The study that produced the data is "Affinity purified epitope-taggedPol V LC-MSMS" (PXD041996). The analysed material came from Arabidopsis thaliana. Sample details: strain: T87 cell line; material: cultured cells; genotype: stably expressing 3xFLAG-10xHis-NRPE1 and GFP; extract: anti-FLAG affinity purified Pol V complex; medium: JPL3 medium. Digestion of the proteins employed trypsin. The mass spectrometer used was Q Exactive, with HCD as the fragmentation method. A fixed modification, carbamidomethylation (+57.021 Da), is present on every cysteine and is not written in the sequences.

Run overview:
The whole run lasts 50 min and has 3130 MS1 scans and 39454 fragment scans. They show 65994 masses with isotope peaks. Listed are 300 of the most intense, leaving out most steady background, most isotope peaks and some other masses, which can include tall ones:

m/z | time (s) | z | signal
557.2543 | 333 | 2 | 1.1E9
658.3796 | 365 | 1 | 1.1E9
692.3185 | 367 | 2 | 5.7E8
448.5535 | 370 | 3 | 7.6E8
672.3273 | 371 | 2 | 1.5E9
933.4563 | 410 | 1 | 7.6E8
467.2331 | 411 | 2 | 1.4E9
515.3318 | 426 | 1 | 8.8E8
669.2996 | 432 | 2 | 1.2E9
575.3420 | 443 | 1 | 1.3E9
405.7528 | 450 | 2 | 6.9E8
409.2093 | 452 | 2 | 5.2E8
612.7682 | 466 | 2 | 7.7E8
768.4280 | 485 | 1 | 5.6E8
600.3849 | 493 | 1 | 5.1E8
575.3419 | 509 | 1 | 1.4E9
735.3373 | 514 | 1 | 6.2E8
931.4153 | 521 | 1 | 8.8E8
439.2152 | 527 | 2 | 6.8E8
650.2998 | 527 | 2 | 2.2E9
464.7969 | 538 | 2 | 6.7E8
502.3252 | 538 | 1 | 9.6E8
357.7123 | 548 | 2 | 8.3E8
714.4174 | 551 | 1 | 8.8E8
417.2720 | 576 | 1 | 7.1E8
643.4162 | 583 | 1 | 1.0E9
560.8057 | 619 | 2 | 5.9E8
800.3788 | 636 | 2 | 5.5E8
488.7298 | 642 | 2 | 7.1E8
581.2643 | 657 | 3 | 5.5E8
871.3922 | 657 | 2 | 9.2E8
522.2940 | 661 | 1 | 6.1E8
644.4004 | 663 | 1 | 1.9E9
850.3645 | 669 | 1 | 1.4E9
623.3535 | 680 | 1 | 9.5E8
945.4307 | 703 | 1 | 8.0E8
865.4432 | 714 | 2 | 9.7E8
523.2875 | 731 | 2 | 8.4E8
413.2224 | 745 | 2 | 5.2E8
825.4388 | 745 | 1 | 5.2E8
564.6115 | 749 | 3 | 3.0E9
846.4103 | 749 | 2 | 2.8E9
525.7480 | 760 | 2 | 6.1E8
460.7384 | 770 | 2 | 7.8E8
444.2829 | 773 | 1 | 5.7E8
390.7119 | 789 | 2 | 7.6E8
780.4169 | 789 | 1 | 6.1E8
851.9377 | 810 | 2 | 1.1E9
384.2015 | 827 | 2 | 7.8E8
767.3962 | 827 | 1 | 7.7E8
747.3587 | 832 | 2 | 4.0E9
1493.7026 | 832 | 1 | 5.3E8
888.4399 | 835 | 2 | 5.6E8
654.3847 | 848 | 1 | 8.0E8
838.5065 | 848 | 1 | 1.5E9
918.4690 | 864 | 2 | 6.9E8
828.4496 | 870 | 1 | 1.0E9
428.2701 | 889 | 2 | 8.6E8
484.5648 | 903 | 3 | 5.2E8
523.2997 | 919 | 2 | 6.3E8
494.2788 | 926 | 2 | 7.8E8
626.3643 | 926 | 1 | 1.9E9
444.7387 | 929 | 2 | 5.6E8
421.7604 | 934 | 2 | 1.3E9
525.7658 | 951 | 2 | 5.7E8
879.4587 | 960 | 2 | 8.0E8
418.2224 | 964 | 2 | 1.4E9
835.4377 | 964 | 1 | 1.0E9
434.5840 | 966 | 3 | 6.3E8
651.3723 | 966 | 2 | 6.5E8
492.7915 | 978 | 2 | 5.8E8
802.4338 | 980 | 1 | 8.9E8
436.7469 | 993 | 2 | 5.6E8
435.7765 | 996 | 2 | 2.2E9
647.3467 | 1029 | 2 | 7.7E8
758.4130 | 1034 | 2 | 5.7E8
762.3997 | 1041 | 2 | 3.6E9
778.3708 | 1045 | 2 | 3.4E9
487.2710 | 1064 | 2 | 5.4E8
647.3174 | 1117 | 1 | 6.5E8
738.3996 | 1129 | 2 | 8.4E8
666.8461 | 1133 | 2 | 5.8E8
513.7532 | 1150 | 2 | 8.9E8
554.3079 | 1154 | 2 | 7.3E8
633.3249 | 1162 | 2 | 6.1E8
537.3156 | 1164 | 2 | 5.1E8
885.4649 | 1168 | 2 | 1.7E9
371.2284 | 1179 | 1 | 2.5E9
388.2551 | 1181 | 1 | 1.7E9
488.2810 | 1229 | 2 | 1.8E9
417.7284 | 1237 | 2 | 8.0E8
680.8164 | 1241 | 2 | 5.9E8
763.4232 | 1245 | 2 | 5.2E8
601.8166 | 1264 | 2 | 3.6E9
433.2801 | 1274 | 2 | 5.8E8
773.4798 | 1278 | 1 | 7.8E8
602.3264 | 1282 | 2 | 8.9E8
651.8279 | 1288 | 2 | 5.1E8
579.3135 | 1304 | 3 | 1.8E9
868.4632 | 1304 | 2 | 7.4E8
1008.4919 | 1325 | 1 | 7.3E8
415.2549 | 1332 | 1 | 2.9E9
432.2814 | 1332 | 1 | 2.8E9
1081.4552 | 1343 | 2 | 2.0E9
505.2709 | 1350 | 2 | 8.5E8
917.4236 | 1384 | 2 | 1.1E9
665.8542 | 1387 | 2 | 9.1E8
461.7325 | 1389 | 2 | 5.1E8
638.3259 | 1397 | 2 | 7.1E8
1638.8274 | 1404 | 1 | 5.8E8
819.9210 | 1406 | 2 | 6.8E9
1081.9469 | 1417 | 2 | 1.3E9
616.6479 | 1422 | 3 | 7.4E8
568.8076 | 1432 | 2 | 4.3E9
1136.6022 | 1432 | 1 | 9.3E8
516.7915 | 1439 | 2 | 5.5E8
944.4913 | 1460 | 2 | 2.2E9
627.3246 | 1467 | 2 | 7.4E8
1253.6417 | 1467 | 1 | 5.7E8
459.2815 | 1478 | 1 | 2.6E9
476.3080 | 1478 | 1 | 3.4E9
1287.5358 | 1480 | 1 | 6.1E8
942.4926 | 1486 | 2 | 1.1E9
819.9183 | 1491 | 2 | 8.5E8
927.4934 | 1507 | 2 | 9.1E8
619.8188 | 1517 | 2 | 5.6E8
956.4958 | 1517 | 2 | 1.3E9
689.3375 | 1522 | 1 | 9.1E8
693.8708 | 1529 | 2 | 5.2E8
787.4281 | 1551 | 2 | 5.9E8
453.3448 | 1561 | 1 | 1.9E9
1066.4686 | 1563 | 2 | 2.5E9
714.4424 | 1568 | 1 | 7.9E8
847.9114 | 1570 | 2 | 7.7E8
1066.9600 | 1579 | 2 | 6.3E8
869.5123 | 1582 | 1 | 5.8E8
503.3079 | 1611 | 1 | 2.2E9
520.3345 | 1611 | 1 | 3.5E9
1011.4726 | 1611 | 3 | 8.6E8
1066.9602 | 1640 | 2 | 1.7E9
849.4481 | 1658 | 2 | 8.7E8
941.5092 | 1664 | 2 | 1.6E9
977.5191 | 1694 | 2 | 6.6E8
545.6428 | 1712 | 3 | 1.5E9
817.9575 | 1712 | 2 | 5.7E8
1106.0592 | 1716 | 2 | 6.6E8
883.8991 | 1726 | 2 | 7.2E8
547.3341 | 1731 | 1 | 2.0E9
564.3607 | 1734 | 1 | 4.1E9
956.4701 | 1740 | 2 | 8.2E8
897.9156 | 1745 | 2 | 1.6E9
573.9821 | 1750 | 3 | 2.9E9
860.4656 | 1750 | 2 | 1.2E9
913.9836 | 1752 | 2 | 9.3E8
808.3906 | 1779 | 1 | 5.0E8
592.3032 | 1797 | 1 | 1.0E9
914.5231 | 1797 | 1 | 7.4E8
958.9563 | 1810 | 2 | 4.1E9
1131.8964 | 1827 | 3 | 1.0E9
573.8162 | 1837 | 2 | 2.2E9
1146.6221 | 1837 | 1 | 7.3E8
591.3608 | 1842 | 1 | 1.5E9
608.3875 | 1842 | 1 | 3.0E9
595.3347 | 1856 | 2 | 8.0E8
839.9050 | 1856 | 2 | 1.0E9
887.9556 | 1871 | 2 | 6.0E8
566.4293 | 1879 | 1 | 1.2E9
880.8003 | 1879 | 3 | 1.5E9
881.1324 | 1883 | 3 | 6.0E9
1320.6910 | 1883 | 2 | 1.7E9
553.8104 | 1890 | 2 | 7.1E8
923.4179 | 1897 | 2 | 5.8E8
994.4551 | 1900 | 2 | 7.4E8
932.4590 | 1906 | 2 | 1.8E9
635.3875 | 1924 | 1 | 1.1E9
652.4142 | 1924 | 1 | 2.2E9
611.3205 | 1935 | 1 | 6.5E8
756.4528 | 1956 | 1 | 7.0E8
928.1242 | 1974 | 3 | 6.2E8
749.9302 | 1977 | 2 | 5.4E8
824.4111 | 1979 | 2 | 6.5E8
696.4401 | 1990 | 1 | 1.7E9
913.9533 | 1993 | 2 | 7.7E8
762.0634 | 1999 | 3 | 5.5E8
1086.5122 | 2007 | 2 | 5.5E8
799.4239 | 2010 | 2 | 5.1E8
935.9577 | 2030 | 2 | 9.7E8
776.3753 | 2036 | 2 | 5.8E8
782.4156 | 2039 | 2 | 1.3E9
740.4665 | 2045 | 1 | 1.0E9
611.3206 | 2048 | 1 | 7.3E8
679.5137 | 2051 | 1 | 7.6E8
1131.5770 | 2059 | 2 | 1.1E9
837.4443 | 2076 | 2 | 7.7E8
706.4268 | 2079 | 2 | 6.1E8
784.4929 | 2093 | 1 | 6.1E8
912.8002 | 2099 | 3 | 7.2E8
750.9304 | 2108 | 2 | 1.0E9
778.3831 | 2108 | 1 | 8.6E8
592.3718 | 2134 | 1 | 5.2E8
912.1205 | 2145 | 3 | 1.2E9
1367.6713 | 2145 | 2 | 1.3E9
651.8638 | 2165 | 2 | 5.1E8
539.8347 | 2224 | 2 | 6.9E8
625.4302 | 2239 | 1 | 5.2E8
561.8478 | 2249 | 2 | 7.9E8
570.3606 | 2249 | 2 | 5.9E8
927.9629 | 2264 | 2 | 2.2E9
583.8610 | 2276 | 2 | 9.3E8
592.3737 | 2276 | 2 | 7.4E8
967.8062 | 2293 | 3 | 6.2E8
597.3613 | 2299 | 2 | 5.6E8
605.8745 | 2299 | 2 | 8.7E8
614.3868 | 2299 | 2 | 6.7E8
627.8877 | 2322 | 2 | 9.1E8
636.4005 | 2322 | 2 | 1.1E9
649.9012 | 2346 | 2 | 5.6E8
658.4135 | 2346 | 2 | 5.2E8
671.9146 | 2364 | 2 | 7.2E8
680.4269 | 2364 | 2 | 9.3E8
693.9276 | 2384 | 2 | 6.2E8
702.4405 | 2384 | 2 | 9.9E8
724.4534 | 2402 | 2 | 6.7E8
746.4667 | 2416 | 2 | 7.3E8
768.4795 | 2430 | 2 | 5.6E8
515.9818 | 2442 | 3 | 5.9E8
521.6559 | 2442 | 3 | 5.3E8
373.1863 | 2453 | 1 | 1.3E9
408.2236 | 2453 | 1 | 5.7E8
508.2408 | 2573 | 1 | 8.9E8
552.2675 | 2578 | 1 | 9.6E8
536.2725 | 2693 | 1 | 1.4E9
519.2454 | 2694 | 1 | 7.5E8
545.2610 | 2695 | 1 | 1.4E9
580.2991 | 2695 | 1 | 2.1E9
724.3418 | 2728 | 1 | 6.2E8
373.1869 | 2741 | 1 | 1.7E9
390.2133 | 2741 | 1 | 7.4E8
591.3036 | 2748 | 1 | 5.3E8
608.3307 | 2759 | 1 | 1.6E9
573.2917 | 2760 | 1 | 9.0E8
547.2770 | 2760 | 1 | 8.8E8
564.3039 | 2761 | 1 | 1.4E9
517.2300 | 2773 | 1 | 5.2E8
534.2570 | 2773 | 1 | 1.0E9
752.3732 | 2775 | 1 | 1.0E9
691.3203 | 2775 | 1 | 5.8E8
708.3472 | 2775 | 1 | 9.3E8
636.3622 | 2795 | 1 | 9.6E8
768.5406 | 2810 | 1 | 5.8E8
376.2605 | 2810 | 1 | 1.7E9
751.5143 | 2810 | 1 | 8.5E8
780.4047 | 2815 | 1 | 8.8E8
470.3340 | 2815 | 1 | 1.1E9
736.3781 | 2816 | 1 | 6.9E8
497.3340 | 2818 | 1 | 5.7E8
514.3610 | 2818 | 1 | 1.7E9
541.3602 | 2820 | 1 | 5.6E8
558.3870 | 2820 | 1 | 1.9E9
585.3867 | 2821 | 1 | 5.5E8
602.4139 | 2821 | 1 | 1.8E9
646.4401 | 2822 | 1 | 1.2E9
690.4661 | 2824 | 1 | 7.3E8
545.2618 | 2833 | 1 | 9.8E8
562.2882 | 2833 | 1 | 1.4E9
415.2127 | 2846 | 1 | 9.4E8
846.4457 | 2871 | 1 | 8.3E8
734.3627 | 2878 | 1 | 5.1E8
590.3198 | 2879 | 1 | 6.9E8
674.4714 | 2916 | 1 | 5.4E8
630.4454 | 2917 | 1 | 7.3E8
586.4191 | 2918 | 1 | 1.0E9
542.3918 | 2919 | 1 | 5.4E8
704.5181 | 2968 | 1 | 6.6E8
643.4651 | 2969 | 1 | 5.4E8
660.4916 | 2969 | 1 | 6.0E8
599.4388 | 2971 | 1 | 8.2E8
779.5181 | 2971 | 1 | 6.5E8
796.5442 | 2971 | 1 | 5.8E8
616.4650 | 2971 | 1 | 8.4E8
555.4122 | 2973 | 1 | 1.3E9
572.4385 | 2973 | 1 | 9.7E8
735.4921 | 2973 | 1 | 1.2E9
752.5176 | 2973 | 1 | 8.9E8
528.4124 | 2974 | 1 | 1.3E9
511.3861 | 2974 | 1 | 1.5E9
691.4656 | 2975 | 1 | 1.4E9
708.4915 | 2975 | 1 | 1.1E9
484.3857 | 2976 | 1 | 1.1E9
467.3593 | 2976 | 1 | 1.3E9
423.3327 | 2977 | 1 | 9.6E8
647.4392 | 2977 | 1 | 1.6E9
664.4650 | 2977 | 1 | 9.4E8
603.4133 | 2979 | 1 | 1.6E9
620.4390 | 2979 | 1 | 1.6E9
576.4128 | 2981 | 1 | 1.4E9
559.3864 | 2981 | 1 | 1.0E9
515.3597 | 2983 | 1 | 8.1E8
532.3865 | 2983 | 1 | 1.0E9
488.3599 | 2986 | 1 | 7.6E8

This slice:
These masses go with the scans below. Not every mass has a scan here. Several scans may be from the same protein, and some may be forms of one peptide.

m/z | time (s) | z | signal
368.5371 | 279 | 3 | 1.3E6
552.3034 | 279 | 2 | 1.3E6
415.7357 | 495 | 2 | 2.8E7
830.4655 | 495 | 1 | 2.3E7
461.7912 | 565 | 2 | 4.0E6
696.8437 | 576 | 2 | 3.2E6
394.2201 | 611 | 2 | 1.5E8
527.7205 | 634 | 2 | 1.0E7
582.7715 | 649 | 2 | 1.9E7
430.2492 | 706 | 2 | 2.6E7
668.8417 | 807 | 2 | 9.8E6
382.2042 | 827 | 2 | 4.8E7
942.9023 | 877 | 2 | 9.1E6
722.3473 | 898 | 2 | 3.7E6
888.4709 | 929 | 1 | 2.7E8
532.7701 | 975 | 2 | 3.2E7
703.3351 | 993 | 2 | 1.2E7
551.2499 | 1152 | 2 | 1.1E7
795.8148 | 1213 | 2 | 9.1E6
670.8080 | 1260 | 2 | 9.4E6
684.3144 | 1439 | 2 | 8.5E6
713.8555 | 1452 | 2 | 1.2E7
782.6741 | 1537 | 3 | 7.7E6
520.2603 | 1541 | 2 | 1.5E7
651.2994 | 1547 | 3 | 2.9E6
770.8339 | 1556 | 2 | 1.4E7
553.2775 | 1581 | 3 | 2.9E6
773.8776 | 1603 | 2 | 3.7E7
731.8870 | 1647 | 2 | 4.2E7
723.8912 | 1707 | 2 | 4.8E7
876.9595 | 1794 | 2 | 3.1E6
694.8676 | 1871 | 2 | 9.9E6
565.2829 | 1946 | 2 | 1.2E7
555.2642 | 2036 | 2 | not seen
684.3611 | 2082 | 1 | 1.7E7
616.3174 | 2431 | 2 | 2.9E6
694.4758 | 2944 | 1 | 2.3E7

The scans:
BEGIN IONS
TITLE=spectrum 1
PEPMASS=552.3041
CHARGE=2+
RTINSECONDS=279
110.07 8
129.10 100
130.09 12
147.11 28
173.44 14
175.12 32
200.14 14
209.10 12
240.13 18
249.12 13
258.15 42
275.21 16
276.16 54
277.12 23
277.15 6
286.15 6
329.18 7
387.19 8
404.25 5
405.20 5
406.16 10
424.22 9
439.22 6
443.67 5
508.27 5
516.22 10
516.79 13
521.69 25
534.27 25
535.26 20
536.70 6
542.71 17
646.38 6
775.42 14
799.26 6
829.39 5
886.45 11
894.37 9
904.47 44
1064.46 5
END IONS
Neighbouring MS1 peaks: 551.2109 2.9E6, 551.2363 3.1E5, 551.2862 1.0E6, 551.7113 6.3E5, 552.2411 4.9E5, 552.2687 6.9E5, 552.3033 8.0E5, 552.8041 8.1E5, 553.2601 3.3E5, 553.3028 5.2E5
ID: AKEEEIEKK
Confidence: 0.99
Fragment annotation: y1-H2O = 129.10, y7 = 904.47, y1 = 147.11, y2 = 275.21, y6 = 775.42, b2 = 200.14, y8 2+ = 516.79, y1-NH3 = 130.09, y7-H2O = 886.45, int KEE = 387.19, b3 = 329.18, y5 = 646.38, y3 = 404.25, b7 = 829.39, y8-NH3 2+ = 508.27

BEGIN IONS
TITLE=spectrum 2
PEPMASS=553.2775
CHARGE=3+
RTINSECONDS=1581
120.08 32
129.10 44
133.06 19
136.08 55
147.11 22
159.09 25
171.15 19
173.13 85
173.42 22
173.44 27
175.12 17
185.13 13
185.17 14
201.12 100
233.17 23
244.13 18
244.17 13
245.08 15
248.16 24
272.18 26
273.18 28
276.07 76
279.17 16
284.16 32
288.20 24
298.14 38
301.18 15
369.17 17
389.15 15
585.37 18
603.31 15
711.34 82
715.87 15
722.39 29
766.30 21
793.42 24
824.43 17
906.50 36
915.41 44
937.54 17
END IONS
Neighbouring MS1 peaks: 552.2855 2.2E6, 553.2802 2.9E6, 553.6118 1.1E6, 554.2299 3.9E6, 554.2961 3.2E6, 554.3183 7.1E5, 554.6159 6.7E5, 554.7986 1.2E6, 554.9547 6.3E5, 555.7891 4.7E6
ID: ISLDKWPEYYDTK
Confidence: 0.90
Fragment annotation: b2 = 201.12, a2 = 173.13, imm Y = 136.08, y7 = 915.41, y1-H2O = 129.10, imm W = 159.09, y2 = 248.16, y1 = 147.11, b5 2+ = 279.17

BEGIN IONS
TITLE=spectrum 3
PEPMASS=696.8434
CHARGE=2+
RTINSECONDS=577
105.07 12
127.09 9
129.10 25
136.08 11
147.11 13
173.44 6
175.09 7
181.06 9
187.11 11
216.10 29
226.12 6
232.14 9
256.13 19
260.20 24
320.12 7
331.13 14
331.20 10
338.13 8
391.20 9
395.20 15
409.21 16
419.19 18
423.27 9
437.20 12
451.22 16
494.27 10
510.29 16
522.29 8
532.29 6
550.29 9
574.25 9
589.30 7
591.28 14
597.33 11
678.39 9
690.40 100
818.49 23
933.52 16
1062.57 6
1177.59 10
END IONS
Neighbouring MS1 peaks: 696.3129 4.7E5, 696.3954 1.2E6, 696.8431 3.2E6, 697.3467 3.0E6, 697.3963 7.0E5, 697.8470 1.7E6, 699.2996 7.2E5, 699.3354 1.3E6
ID: SQDEDKPVVYGR
Confidence: 0.99
Fragment annotation: y6 = 690.40, b2 = 216.10, y7 = 818.49, y8 = 933.52, y3 = 395.20, b3 = 331.13, imm Y = 136.08, y10 = 1177.59, y4 = 494.27, y2 = 232.14, y10 2+ = 589.30

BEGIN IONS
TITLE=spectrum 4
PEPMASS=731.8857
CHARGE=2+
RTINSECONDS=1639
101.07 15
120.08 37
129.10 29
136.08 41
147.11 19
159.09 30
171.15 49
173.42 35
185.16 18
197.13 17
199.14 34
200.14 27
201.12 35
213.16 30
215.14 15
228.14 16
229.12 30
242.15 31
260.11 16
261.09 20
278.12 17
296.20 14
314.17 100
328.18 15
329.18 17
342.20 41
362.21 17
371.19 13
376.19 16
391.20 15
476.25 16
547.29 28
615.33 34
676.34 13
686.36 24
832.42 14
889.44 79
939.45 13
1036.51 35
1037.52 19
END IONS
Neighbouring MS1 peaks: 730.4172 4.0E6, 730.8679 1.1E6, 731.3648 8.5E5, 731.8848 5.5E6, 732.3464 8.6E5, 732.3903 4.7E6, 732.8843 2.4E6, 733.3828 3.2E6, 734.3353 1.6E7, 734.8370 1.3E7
ID: VVDLFGVGEANSQK
Confidence: 0.99
Fragment annotation: b3 = 314.17, y9 = 889.44, a2 = 171.15, imm F = 120.08, y10 = 1036.51, int DL-CO = 201.12, b2 = 199.14, int DL = 229.12, y1-H2O = 129.10, y5 = 547.29, y1 = 147.11, y3 = 362.21, int DLF = 376.19, y4 = 476.25, imm Q = 101.07, y8 = 832.42

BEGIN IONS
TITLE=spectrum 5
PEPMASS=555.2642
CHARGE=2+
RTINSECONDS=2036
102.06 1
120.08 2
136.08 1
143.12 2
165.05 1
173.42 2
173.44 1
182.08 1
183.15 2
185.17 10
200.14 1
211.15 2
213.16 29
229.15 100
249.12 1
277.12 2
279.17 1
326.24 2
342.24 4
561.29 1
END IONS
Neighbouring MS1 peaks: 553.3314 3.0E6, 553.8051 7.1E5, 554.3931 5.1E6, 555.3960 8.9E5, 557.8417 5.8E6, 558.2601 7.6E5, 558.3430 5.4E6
ID: [Acetyl]-MEFVVEEGK
Confidence: 0.60
Fragment annotation: imm F = 120.08, y5 = 561.29, imm E = 102.06

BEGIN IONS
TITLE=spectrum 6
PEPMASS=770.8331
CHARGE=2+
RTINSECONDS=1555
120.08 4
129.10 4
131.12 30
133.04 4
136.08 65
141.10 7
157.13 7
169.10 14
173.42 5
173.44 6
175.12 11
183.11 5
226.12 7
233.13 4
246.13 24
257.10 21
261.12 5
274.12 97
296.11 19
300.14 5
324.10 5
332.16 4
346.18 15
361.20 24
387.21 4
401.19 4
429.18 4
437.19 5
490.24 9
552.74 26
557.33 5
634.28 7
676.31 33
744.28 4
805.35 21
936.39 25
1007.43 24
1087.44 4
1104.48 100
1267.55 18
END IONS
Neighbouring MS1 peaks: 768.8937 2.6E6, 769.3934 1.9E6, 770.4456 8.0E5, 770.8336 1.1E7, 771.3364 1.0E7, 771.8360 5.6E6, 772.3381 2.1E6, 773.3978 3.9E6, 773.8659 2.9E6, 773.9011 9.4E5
ID: ICYPAMEGEEWR
Confidence: 0.99
Fragment annotation: y9 = 1104.48, b2 = 274.12, imm Y = 136.08, y5 = 676.31, y9 2+ = 552.74, y7 = 936.39, y8 = 1007.43, a2 = 246.13, y2 = 361.20, y6 = 805.35, int CY-CO = 296.11, y10 = 1267.55, int PA = 169.10, y1 = 175.12, y3 = 490.24, int PA-CO = 141.10, y10 2+ = 634.28, b3 = 437.19, int YP = 261.12, int CY = 324.10, int PAM = 300.14, int YP-CO = 233.13, int PAME = 429.18, imm C(cam) = 133.04, int YPA = 332.16

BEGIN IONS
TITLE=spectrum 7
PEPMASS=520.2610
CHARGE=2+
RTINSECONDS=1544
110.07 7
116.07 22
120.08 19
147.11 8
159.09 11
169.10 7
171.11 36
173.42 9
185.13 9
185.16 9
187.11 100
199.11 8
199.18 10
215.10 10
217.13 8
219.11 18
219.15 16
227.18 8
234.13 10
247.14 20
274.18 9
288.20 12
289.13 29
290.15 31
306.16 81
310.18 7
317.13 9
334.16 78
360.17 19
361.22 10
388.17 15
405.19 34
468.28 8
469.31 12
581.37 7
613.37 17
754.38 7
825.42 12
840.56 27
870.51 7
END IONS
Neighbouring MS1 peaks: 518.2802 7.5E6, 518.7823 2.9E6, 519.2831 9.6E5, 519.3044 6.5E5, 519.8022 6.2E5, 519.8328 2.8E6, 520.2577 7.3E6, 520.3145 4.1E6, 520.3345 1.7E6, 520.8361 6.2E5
ID: DVAALMEYK
Confidence: 0.98
Fragment annotation: a2 = 187.11, y7 = 825.42, b2 = 215.10, y1 = 147.11, y2 = 310.18, y6 = 754.38

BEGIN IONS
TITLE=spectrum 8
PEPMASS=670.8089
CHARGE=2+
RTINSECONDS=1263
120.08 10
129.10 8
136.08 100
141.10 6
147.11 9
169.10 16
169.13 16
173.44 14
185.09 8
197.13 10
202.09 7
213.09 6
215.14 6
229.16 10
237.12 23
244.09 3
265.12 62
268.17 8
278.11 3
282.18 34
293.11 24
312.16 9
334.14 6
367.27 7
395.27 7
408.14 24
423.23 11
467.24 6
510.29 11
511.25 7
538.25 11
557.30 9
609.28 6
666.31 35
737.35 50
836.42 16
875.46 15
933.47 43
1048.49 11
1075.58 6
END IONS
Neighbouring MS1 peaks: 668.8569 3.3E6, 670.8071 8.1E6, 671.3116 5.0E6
ID: YEDPVAGADFEK
Confidence: 0.99
Fragment annotation: imm Y = 136.08, a2 = 265.12, y7 = 737.35, y9 = 933.47, y6 = 666.31, b2 = 293.11, b3 = 408.14, int PV-CO = 169.13, y8 = 836.42, y4 = 538.25, y3 = 423.23, y10 = 1048.49, imm F = 120.08, int PV = 197.13, y1 = 147.11, int DPV = 312.16, int DP-CO = 185.09, y1-H2O = 129.10, int PVA = 268.17, int PVAGAD = 511.25, y9 2+ = 467.24, int DP = 213.09, int ADF = 334.14, y5 = 609.28, int GAD = 244.09

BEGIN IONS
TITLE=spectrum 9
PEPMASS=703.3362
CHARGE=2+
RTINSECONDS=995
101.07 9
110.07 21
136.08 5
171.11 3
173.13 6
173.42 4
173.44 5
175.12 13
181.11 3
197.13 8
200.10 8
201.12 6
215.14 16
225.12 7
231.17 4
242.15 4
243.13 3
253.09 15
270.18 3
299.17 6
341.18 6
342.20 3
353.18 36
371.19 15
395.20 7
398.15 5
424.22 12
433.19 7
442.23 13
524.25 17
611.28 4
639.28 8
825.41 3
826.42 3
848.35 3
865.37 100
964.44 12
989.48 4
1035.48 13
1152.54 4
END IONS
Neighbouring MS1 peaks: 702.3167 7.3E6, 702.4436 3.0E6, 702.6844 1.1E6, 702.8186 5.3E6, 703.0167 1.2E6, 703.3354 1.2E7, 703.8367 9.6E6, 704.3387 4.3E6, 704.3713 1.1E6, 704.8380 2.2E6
ID: EIQAVPEDEGYR
Confidence: 0.99
Fragment annotation: y7 = 865.37, b3-H2O = 353.18, y4 = 524.25, a2 = 215.14, b3 = 371.19, y1 = 175.12, b4 = 442.23, y9 = 1035.48, b4-H2O = 424.22, y8 = 964.44, imm Q = 101.07, int VP = 197.13, y5 = 639.28, int QA = 200.10, y7 2+ = 433.19, y3 = 395.20, b2-H2O = 225.12, int QAV = 299.17, imm Y = 136.08, int IQ = 242.15, int AV = 171.11, y7-NH3 = 848.35, b2 = 243.13

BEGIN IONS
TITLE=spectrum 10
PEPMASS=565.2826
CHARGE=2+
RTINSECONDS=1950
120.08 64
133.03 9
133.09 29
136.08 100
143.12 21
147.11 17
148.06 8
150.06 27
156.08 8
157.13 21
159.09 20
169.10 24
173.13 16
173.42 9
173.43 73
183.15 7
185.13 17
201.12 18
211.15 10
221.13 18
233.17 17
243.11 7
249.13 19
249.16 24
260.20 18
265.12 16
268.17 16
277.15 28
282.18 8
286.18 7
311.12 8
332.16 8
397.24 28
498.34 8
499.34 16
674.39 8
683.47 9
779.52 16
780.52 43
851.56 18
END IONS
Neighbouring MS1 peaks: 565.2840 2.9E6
ID: EYYWLDLK
Confidence: 0.90
Fragment annotation: imm Y = 136.08, imm W = 159.09, y2 = 260.20, y1 = 147.11, a2 = 265.12, y5 = 674.39

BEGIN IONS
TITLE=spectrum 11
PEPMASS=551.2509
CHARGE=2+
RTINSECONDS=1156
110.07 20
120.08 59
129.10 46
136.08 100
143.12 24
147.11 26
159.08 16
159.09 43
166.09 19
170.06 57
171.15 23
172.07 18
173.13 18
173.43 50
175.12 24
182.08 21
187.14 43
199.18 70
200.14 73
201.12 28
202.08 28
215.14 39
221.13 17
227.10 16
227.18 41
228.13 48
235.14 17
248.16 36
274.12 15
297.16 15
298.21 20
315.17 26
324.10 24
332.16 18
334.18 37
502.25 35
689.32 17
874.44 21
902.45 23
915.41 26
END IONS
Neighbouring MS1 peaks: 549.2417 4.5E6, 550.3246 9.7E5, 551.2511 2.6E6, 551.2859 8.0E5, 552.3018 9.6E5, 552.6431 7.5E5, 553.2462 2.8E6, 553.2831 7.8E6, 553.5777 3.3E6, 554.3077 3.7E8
Compared with scan 2, this peptide measures about 556.32 Da lighter. The peaks in common include that scan's y1, y2 and y7.
ID: WPEYYDTK
Confidence: 0.98
Fragment annotation: imm Y = 136.08, y1-H2O = 129.10, imm W = 159.09, y2 = 248.16, y1 = 147.11, y7 = 915.41, y5 = 689.32

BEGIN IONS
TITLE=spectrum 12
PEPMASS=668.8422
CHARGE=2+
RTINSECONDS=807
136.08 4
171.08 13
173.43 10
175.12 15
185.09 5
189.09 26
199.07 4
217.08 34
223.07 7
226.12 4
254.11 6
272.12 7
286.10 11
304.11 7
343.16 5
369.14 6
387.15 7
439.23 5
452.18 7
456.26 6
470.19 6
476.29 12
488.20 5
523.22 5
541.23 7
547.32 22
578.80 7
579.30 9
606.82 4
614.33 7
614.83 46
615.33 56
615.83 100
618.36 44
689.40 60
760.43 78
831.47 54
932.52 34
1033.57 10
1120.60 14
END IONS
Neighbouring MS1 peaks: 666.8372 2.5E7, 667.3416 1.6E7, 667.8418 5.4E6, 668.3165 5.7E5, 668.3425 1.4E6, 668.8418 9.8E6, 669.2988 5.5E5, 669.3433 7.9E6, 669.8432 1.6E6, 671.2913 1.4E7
ID: SESTTAAAAASTIR
Confidence: 0.99
Fragment annotation: y8 = 760.43, y7 = 689.40, y9 = 831.47, y6 = 618.36, y10 = 932.52, b2 = 217.08, a2 = 189.09, y5 = 547.32, y1 = 175.12, y12 = 1120.60, y4 = 476.29, b3-H2O = 286.10, y11 = 1033.57, b4-H2O = 387.15, b3 = 304.11, b5-H2O = 488.20, b2-H2O = 199.07

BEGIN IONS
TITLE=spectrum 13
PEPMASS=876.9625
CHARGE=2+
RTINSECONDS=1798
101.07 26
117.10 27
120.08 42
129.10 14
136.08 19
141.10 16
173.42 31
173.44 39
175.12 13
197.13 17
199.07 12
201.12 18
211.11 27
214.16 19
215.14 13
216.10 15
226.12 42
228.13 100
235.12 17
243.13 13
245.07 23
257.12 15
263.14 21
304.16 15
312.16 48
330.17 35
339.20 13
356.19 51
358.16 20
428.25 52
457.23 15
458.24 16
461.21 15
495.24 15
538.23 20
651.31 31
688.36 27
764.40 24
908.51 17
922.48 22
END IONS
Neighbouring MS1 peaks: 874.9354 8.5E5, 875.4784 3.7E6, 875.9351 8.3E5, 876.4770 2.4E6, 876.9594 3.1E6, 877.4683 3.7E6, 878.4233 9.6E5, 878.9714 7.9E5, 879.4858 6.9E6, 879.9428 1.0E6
ID: VQQITNFPHPYPQLA
Confidence: 0.60
Fragment annotation: b2 = 228.13, y4 = 428.25, b3 = 356.19, imm F = 120.08, b2-NH3 = 211.11, y6 = 688.36, imm Q = 101.07, y8 = 922.48, imm Y = 136.08, int PHPY = 495.24, int PQL = 339.20

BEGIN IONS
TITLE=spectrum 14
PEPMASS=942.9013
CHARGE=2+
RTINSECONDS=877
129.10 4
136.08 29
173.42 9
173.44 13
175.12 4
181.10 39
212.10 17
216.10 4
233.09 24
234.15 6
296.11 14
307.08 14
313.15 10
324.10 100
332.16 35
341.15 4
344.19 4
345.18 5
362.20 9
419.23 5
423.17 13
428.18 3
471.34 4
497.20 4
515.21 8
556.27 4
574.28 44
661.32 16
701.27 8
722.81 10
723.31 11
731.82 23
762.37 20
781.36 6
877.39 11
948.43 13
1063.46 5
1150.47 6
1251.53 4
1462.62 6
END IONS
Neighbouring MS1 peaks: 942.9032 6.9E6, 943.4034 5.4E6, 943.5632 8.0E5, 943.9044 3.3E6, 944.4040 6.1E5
ID: YCVPNTSDADTSPDQSK
Confidence: 0.99
Fragment annotation: b2 = 324.10, y5 = 574.28, imm Y = 136.08, y14 2+ = 731.82, y7 = 762.37, int PN = 212.10, y6 = 661.32, a2 = 296.11, y9 = 948.43, b3 = 423.17, y8 = 877.39, y14-NH3 2+ = 723.31, int PNT = 313.15, y14-H2O 2+ = 722.81, y3 = 362.20, int PNTSD = 515.21, y2 = 234.15, y15 2+ = 781.36, y14 = 1462.62, y3-NH3 = 345.18, y10 = 1063.46, y3-H2O = 344.19, y1-H2O = 129.10, y5-H2O = 556.27, int PDQ = 341.15, y12 = 1251.53, int NT = 216.10, int SPDQ = 428.18

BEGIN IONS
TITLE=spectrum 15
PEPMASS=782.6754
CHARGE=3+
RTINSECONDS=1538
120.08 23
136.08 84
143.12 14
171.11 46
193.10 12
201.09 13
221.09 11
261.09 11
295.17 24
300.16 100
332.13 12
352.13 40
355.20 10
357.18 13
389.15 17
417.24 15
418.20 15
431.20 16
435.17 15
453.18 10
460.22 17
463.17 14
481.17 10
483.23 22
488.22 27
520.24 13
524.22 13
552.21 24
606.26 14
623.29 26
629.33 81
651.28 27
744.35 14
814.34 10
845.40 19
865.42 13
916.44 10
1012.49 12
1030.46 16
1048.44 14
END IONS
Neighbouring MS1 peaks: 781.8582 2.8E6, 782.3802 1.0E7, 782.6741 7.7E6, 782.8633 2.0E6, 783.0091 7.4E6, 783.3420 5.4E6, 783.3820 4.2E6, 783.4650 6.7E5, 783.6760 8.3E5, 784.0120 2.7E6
ID: not identified

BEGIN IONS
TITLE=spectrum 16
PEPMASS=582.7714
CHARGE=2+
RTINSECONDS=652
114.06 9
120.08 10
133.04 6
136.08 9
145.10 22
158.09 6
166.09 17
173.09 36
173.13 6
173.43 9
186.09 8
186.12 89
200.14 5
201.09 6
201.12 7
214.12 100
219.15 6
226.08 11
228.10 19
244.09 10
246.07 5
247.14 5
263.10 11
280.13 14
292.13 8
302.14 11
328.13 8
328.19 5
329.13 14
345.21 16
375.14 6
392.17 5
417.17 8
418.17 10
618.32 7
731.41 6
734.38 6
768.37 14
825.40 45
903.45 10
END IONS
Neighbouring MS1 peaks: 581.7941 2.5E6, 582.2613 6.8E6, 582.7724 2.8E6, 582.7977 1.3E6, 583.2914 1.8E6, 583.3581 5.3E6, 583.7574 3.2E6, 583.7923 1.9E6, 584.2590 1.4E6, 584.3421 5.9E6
ID: CTGDLSVQER
Confidence: 0.90
Fragment annotation: y8 = 903.45, y5 = 618.32, y1-NH3 = 158.09, y6 = 731.41, a1 = 133.04

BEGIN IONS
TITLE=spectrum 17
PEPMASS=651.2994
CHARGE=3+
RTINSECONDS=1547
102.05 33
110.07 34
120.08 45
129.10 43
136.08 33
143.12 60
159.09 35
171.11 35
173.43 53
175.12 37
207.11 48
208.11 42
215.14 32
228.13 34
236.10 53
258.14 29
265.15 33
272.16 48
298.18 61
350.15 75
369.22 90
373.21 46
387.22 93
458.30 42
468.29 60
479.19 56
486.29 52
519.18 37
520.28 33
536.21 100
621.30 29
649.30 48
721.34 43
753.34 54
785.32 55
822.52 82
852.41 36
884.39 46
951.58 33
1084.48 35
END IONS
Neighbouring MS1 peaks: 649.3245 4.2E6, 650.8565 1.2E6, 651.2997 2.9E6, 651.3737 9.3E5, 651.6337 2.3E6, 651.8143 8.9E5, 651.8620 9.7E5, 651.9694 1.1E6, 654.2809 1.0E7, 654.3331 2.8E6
ID: LNVCKEEEDWEMIEK
Confidence: 0.60
Fragment annotation: y1-H2O = 129.10, imm W = 159.09, b2 = 228.13, imm E = 102.05, y4 = 520.28, y2-H2O = 258.14

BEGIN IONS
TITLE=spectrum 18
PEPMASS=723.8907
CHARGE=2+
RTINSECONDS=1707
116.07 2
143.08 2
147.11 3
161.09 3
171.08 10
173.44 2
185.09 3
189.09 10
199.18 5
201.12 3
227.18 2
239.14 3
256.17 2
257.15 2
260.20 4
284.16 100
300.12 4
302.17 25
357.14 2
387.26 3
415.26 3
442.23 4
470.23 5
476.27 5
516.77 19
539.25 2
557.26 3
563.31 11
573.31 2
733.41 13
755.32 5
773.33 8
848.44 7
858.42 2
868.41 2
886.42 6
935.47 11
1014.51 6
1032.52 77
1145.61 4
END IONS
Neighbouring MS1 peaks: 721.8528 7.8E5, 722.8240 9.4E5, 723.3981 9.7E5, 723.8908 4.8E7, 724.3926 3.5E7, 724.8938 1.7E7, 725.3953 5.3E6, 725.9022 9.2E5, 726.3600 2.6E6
ID: STLLPSDGLSSELK
Confidence: 0.99
Fragment annotation: b3-H2O = 284.16, y10 = 1032.52, b3 = 302.17, y10 2+ = 516.77, y7 = 733.41, y9 = 935.47, y5 = 563.31, b2-H2O = 171.08, b2 = 189.09, y8 = 848.44, y10-H2O = 1014.51, int LL-CO = 199.18, y4 = 476.27, int PSDGL = 470.23, y2 = 260.20, y11 = 1145.61, int PSD = 300.12, b4 = 415.26, a2 = 161.09, a4 = 387.26, int LS = 201.12, y1 = 147.11, int PS = 185.09, int PSDGLS = 557.26, y11 2+ = 573.31, int PSDG = 357.14, int LL = 227.18

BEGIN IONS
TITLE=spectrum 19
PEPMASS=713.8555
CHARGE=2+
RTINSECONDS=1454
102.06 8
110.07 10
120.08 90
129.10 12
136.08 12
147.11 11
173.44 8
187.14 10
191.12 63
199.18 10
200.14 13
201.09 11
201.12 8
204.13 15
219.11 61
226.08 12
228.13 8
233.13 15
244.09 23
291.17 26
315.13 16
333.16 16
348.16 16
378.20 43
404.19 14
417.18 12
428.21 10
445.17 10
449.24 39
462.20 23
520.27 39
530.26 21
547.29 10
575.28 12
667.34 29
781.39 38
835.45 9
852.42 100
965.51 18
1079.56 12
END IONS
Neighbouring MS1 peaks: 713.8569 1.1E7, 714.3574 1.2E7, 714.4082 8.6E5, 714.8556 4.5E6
ID: FAENIANFAASSGK
Confidence: 0.99
Fragment annotation: y9 = 852.42, imm F = 120.08, a2 = 191.12, b2 = 219.11, y4 = 378.20, y6 = 520.27, y5 = 449.24, y8 = 781.39, y7 = 667.34, y3 = 291.17, b4 = 462.20, int EN = 244.09, y10 = 965.51, b3 = 348.16, int AEN = 315.13, int ANF = 333.16, y2 = 204.13, int ANFA = 404.19, int NI-CO = 200.14, y1-H2O = 129.10, int EN-H2O = 226.08, b5 = 575.28, y1 = 147.11, int AE = 201.09, b4-NH3 = 445.17, int NI = 228.13, imm E = 102.06

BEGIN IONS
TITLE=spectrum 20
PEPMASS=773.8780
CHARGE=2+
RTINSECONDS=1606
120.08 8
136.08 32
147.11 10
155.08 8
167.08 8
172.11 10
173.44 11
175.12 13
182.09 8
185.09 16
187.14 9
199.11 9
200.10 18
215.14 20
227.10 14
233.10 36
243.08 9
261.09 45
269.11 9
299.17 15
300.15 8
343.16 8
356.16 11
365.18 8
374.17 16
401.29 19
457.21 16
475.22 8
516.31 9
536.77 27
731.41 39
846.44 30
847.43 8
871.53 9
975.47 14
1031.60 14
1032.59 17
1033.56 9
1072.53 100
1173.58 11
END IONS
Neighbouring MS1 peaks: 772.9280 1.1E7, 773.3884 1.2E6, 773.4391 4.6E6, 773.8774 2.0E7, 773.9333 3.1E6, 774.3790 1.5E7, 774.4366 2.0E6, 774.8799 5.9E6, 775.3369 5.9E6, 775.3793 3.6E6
ID: EMLTPEDGSADLIR
Confidence: 0.99
Fragment annotation: y10 = 1072.53, b2 = 261.09, y7 = 731.41, a2 = 233.10, y8 = 846.44, y10 2+ = 536.77, int LT = 215.14, y3 = 401.29, b4-H2O = 457.21, b3 = 374.17, y9 = 975.47, int PE = 227.10, y1 = 175.12, y11 = 1173.58, b3-H2O = 356.16, int TP = 199.11, int LT-CO = 187.14, b2-H2O = 243.08, y4 = 516.31, b4 = 475.22

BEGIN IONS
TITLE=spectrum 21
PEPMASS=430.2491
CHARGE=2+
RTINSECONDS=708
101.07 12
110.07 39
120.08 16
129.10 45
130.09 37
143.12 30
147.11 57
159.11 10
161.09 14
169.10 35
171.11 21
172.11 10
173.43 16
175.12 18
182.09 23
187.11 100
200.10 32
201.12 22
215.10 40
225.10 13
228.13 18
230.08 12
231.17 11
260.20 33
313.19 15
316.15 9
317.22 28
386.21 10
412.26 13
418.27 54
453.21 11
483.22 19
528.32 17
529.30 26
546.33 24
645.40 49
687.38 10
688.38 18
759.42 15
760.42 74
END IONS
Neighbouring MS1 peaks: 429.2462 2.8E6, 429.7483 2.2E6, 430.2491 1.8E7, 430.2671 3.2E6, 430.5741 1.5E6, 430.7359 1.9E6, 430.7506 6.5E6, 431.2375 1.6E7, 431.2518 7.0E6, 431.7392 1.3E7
ID: VDVQTGIK
Confidence: 0.99
Fragment annotation: a2 = 187.11, y7 = 760.42, y1 = 147.11, y4 = 418.27, y6 = 645.40, y1-H2O = 129.10, b2 = 215.10, y1-NH3 = 130.09, y2 = 260.20, int GI-CO = 143.12, y3 = 317.22, y5-NH3 = 529.30, y5 = 546.33, y4-NH3 2+ = 201.12, int GI = 171.11, int VQ = 228.13, y5-H2O = 528.32, imm Q = 101.07, int VQTG = 386.21

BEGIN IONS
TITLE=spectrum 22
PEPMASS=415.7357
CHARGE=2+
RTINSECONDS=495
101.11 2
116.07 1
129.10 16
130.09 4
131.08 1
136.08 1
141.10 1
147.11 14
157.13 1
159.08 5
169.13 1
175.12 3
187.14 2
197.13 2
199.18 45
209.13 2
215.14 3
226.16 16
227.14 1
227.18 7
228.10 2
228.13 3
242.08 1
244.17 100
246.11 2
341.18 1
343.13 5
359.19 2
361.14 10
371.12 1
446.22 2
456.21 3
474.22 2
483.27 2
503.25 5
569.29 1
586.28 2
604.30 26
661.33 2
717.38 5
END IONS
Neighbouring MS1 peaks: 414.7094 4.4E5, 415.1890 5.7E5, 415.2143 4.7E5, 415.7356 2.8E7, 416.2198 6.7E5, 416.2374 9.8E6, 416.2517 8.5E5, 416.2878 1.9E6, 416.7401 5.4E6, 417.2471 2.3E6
ID: IITGSDPK
Confidence: 0.99
Fragment annotation: y2 = 244.17, a2 = 199.18, y6 = 604.30, y2-H2O = 226.16, y1-H2O = 129.10, y1 = 147.11, int TGSD = 361.14, b2 = 227.18, int TG = 159.08, y7 = 717.38, y5 = 503.25, y1-NH3 = 130.09, int IT = 215.14, int TGS = 246.11, imm K = 101.11, int TGS-H2O = 228.10, y3 = 359.19, int IT-H2O = 197.13, y4 = 446.22, int IT-CO = 187.14, y6-H2O = 586.28, int TG-CO = 131.08, b6-H2O = 569.29, y3-H2O = 341.18, y2-NH3 = 227.14

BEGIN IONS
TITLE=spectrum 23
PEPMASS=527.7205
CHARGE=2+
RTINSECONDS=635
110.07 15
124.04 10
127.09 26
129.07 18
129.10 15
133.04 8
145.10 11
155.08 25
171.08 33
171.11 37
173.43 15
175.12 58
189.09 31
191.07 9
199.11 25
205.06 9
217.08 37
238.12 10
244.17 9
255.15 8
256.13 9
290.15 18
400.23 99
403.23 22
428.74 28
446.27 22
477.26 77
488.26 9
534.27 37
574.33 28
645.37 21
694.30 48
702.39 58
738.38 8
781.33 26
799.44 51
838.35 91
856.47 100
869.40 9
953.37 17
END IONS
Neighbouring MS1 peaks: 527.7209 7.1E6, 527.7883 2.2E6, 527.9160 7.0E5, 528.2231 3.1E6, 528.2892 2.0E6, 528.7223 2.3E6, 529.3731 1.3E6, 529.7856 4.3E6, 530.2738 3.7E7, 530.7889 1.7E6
ID: TDGSCMIDR
Confidence: 0.99
Fragment annotation: y7 = 838.35, y1 = 175.12, y5 = 694.30, y4 = 534.27, b2 = 217.08, a2 = 189.09, y6 = 781.33, y3 = 403.23, y2 = 290.15, imm C(cam) = 133.04

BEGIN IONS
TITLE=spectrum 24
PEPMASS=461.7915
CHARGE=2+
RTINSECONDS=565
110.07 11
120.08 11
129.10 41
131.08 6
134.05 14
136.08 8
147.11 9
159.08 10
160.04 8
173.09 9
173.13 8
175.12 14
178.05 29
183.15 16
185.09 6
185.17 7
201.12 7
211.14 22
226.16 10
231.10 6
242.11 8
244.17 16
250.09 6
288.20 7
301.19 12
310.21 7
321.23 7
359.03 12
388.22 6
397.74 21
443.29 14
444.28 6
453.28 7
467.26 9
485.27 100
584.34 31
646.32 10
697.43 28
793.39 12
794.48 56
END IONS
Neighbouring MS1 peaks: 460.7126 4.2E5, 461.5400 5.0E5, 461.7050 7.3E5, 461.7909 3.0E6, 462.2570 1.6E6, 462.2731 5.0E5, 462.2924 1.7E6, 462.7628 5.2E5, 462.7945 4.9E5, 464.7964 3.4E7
ID: KPLVPSGPK
Confidence: 0.99
Fragment annotation: y5 = 485.27, y8 = 794.48, y1-H2O = 129.10, y6 = 584.34, y7 = 697.43, b4-NH3 2+ = 211.14, y8 2+ = 397.74, y2 = 244.17, y3 = 301.19, b2 = 226.16, y1 = 147.11, y5-H2O = 467.26, int PSG = 242.11, int PLV = 310.21, precursor-NH3 2+ = 453.28, b3-H2O = 321.23, int PS = 185.09, y4 = 388.22

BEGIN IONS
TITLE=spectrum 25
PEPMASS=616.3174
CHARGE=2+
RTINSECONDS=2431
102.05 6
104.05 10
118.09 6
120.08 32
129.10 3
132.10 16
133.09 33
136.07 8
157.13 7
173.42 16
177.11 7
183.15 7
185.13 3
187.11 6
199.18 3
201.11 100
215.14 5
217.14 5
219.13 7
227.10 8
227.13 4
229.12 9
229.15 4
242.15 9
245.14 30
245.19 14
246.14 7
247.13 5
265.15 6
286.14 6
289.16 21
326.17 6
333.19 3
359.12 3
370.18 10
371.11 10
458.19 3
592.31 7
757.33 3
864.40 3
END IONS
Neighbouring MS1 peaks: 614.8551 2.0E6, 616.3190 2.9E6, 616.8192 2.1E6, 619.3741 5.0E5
ID: DLGINDEVMLL
Confidence: 0.80
Fragment annotation: y1 = 132.10, y2 = 245.19, imm M = 104.05, b2 = 229.12, b3 = 286.14, imm E = 102.05, b7 = 757.33

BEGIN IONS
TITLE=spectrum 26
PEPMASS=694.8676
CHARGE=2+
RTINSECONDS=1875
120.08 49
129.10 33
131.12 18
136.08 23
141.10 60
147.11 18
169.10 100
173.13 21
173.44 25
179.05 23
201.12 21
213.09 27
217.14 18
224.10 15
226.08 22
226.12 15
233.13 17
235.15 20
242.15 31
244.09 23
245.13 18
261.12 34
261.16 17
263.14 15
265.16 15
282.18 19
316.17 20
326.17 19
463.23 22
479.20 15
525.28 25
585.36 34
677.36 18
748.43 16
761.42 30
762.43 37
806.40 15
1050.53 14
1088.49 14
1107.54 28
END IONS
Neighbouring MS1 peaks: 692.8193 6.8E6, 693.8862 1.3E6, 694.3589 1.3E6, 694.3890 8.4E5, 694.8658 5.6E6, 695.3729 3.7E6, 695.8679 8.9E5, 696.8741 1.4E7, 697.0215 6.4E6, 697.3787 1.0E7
ID: PAIGPFETLAMNK
Confidence: 0.99
Fragment annotation: b2 = 169.10, a2 = 141.10, imm F = 120.08, y1-H2O = 129.10, int AIG = 242.15, y10 = 1107.54, y4 = 463.23, int LAM = 316.17, b3 = 282.18, y1 = 147.11, y6 = 677.36, y2 = 261.16, y7 = 806.40, y9 = 1050.53

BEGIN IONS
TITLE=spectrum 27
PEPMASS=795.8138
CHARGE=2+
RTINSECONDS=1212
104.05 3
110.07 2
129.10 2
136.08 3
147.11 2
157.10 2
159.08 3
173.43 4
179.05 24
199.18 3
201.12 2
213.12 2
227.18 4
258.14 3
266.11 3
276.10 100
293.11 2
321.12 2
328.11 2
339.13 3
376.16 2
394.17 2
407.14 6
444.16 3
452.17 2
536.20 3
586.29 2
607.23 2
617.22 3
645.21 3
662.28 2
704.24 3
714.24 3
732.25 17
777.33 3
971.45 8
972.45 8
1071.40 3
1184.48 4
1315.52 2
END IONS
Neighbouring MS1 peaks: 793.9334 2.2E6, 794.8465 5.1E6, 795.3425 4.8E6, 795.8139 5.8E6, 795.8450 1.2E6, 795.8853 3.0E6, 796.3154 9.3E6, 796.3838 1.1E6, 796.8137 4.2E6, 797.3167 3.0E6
ID: TMDCHSPGQGLMPC
Confidence: 0.90
Fragment annotation: y2 = 276.10, y1 = 179.05, b6 = 732.25, y3 = 407.14, b11 = 1184.48, b5 = 645.21, b10 2+ = 536.20, b10 = 1071.40, a5 = 617.22, imm M = 104.05, b6-H2O = 714.24, b12 = 1315.52, imm H = 110.07

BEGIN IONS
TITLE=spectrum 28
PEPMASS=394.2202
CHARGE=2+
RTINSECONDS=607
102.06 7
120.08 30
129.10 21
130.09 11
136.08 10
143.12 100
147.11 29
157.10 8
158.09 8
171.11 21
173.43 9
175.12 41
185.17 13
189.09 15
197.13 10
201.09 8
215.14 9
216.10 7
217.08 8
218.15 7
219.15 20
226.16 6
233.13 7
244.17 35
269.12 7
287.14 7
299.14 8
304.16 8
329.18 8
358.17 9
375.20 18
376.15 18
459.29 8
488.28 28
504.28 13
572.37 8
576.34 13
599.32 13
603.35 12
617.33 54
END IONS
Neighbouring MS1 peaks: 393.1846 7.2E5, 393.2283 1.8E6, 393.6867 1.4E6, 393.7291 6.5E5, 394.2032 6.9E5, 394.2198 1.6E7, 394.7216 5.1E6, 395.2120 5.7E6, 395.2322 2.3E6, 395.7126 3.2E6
ID: AVELAER
Confidence: 0.98
Fragment annotation: a2 = 143.12, y5 = 617.33, y1 = 175.12, y4 = 488.28, b2 = 171.11, y3 = 375.20, y5-H2O = 599.32, y3-NH3 = 358.17, y2 = 304.16, int AE = 201.09, y1-NH3 = 158.09, y2-NH3 = 287.14, imm E = 102.06

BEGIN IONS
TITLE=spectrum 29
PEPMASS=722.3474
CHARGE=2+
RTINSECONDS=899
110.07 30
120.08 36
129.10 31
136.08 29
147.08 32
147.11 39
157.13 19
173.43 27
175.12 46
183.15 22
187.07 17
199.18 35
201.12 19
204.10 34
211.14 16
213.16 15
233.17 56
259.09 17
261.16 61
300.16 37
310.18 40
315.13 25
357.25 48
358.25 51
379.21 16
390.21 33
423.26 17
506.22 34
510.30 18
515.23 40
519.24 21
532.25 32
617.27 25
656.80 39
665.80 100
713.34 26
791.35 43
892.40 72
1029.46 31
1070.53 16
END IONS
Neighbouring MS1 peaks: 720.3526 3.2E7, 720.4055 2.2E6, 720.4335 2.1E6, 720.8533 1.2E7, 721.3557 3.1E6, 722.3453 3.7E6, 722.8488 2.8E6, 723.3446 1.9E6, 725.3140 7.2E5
ID: LPGFHTCVGGGGER
Confidence: 0.99
Fragment annotation: y13 2+ = 665.80, y9 = 892.40, y1 = 175.12, y8 = 791.35, y10 2+ = 515.23, y13-H2O 2+ = 656.80, imm F = 120.08, y10-H2O 2+ = 506.22, y6 = 532.25, y10 = 1029.46, imm H = 110.07, precursor-H2O 2+ = 713.34, y12 2+ = 617.27, a2 = 183.15, int GE = 187.07, b2 = 211.14

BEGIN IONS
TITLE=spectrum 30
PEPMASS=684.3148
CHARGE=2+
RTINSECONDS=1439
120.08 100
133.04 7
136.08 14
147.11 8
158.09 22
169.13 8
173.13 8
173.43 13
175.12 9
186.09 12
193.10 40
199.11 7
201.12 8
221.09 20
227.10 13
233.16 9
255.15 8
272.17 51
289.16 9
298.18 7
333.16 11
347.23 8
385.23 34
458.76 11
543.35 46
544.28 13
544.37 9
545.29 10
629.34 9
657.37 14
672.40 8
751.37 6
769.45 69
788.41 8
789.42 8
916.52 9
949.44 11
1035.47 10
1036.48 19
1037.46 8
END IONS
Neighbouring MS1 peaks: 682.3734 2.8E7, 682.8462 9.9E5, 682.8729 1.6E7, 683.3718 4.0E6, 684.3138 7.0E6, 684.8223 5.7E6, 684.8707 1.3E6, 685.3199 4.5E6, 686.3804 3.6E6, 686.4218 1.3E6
ID: NAFSCMLSANPR
Confidence: 0.99
Fragment annotation: imm F = 120.08, y2 = 272.17, a2 = 158.09, y6 = 657.37, b2 = 186.09, b3 = 333.16, y9 = 1035.47, y1 = 175.12, y2-NH3 = 255.15, y7 iso1 = 789.42, y7 = 788.41, imm C(cam) = 133.04

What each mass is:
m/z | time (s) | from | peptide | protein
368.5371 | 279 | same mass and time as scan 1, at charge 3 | AKEEEIEKK | hypothetical protein (A0A384LIF9)
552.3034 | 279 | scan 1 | AKEEEIEKK | hypothetical protein (A0A384LIF9)
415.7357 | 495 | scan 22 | IITGSDPK | INVE (or a close relative)
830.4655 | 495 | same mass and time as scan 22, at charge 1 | IITGSDPK | INVE (or a close relative)
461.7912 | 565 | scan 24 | KPLVPSGPK | GEP
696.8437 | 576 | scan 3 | SQDEDKPVVYGR | Large ribosomal subunit protein uL29m (A0A5S9T5N7)
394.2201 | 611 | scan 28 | AVELAER | INVE (or a close relative)
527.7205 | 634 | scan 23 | TDGSCMIDR | INVE (or a close relative)
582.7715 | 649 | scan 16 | CTGDLSVQER | INVE
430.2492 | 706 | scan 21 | VDVQTGIK | INVE
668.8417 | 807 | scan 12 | SESTTAAAAASTIR | Large ribosomal subunit protein uL29m (A0A5S9T5N7)
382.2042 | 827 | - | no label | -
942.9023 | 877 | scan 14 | YCVPNTSDADTSPDQSK | GEP
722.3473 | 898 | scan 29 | LPGFHTCVGGGGER | MDAR5
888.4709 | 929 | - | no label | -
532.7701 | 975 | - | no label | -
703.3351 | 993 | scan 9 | EIQAVPEDEGYR | At5g52840
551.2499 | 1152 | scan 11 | WPEYYDTK | INVE (or a close relative)
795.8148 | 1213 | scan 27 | TMDCHSPGQGLMPC | INVE
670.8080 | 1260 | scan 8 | YEDPVAGADFEK | MDAR5
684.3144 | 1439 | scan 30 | NAFSCMLSANPR | INVE
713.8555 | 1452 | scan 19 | FAENIANFAASSGK | Proteasome assembly chaperone 2 (A0A5S9XDH9)
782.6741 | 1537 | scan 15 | no label | -
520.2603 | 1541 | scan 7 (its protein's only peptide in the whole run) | DVAALMEYK | At5g08100 (rests on one peptide)
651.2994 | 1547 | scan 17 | LNVCKEEEDWEMIEK (uncertain) | At5g52840, if the peptide is right
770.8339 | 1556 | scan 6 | ICYPAMEGEEWR | INVE
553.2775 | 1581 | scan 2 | ISLDKWPEYYDTK | INVE
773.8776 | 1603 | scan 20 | EMLTPEDGSADLIR | INVE
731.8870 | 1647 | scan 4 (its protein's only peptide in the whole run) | VVDLFGVGEANSQK | DSPTP1B (rests on one peptide)
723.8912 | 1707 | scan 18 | STLLPSDGLSSELK | INVE
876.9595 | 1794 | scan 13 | VQQITNFPHPYPQLA (uncertain) | GEP, if the peptide is right
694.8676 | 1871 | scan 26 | PAIGPFETLAMNK | MDAR5
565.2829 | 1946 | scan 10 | EYYWLDLK | INVE
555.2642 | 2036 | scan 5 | [Acetyl]-MEFVVEEGK (uncertain) | Proteasome assembly chaperone 2 (A0A5S9XDH9), if the peptide is right
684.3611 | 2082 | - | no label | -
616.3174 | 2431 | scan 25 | DLGINDEVMLL (uncertain) | PRXIIE, if the peptide is right
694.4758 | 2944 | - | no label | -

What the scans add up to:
- Scans 2, 6, 10, 11, 16, 18, 20, 21, 22, 23, 27, 28 and 30: 13 peptides of Alkaline/neutral invertase E, chloroplastic (INVE, Q9FK88). These scans cover residues 90-103, 207-220, 271-288, 308-316, 340-353, 368-375, 472-491, 526-532, 534-546 and 592-603 of its 617 residues. 4 of the peptides could also come from a close relative.
- Scans 3 and 12: 2 peptides of Large ribosomal subunit protein uL29m (AT9943_LOCUS622, A0A5S9T5N7). These scans cover residues 19-32 and 47-58 of its 144 residues.
- Scans 8, 26 and 29: 3 peptides of Monodehydroascorbate reductase, chloroplastic/mitochondrial (MDAR5, P92947). These scans cover residues 120-133, 148-159 and 316-328 of its 493 residues.
- Scans 14 and 24: 2 peptides of Probable glutamyl endopeptidase, chloroplastic (GEP, Q8VZF3). These scans cover residues 286-294 and 910-926 of its 960 residues. Scan 13 may belong here too.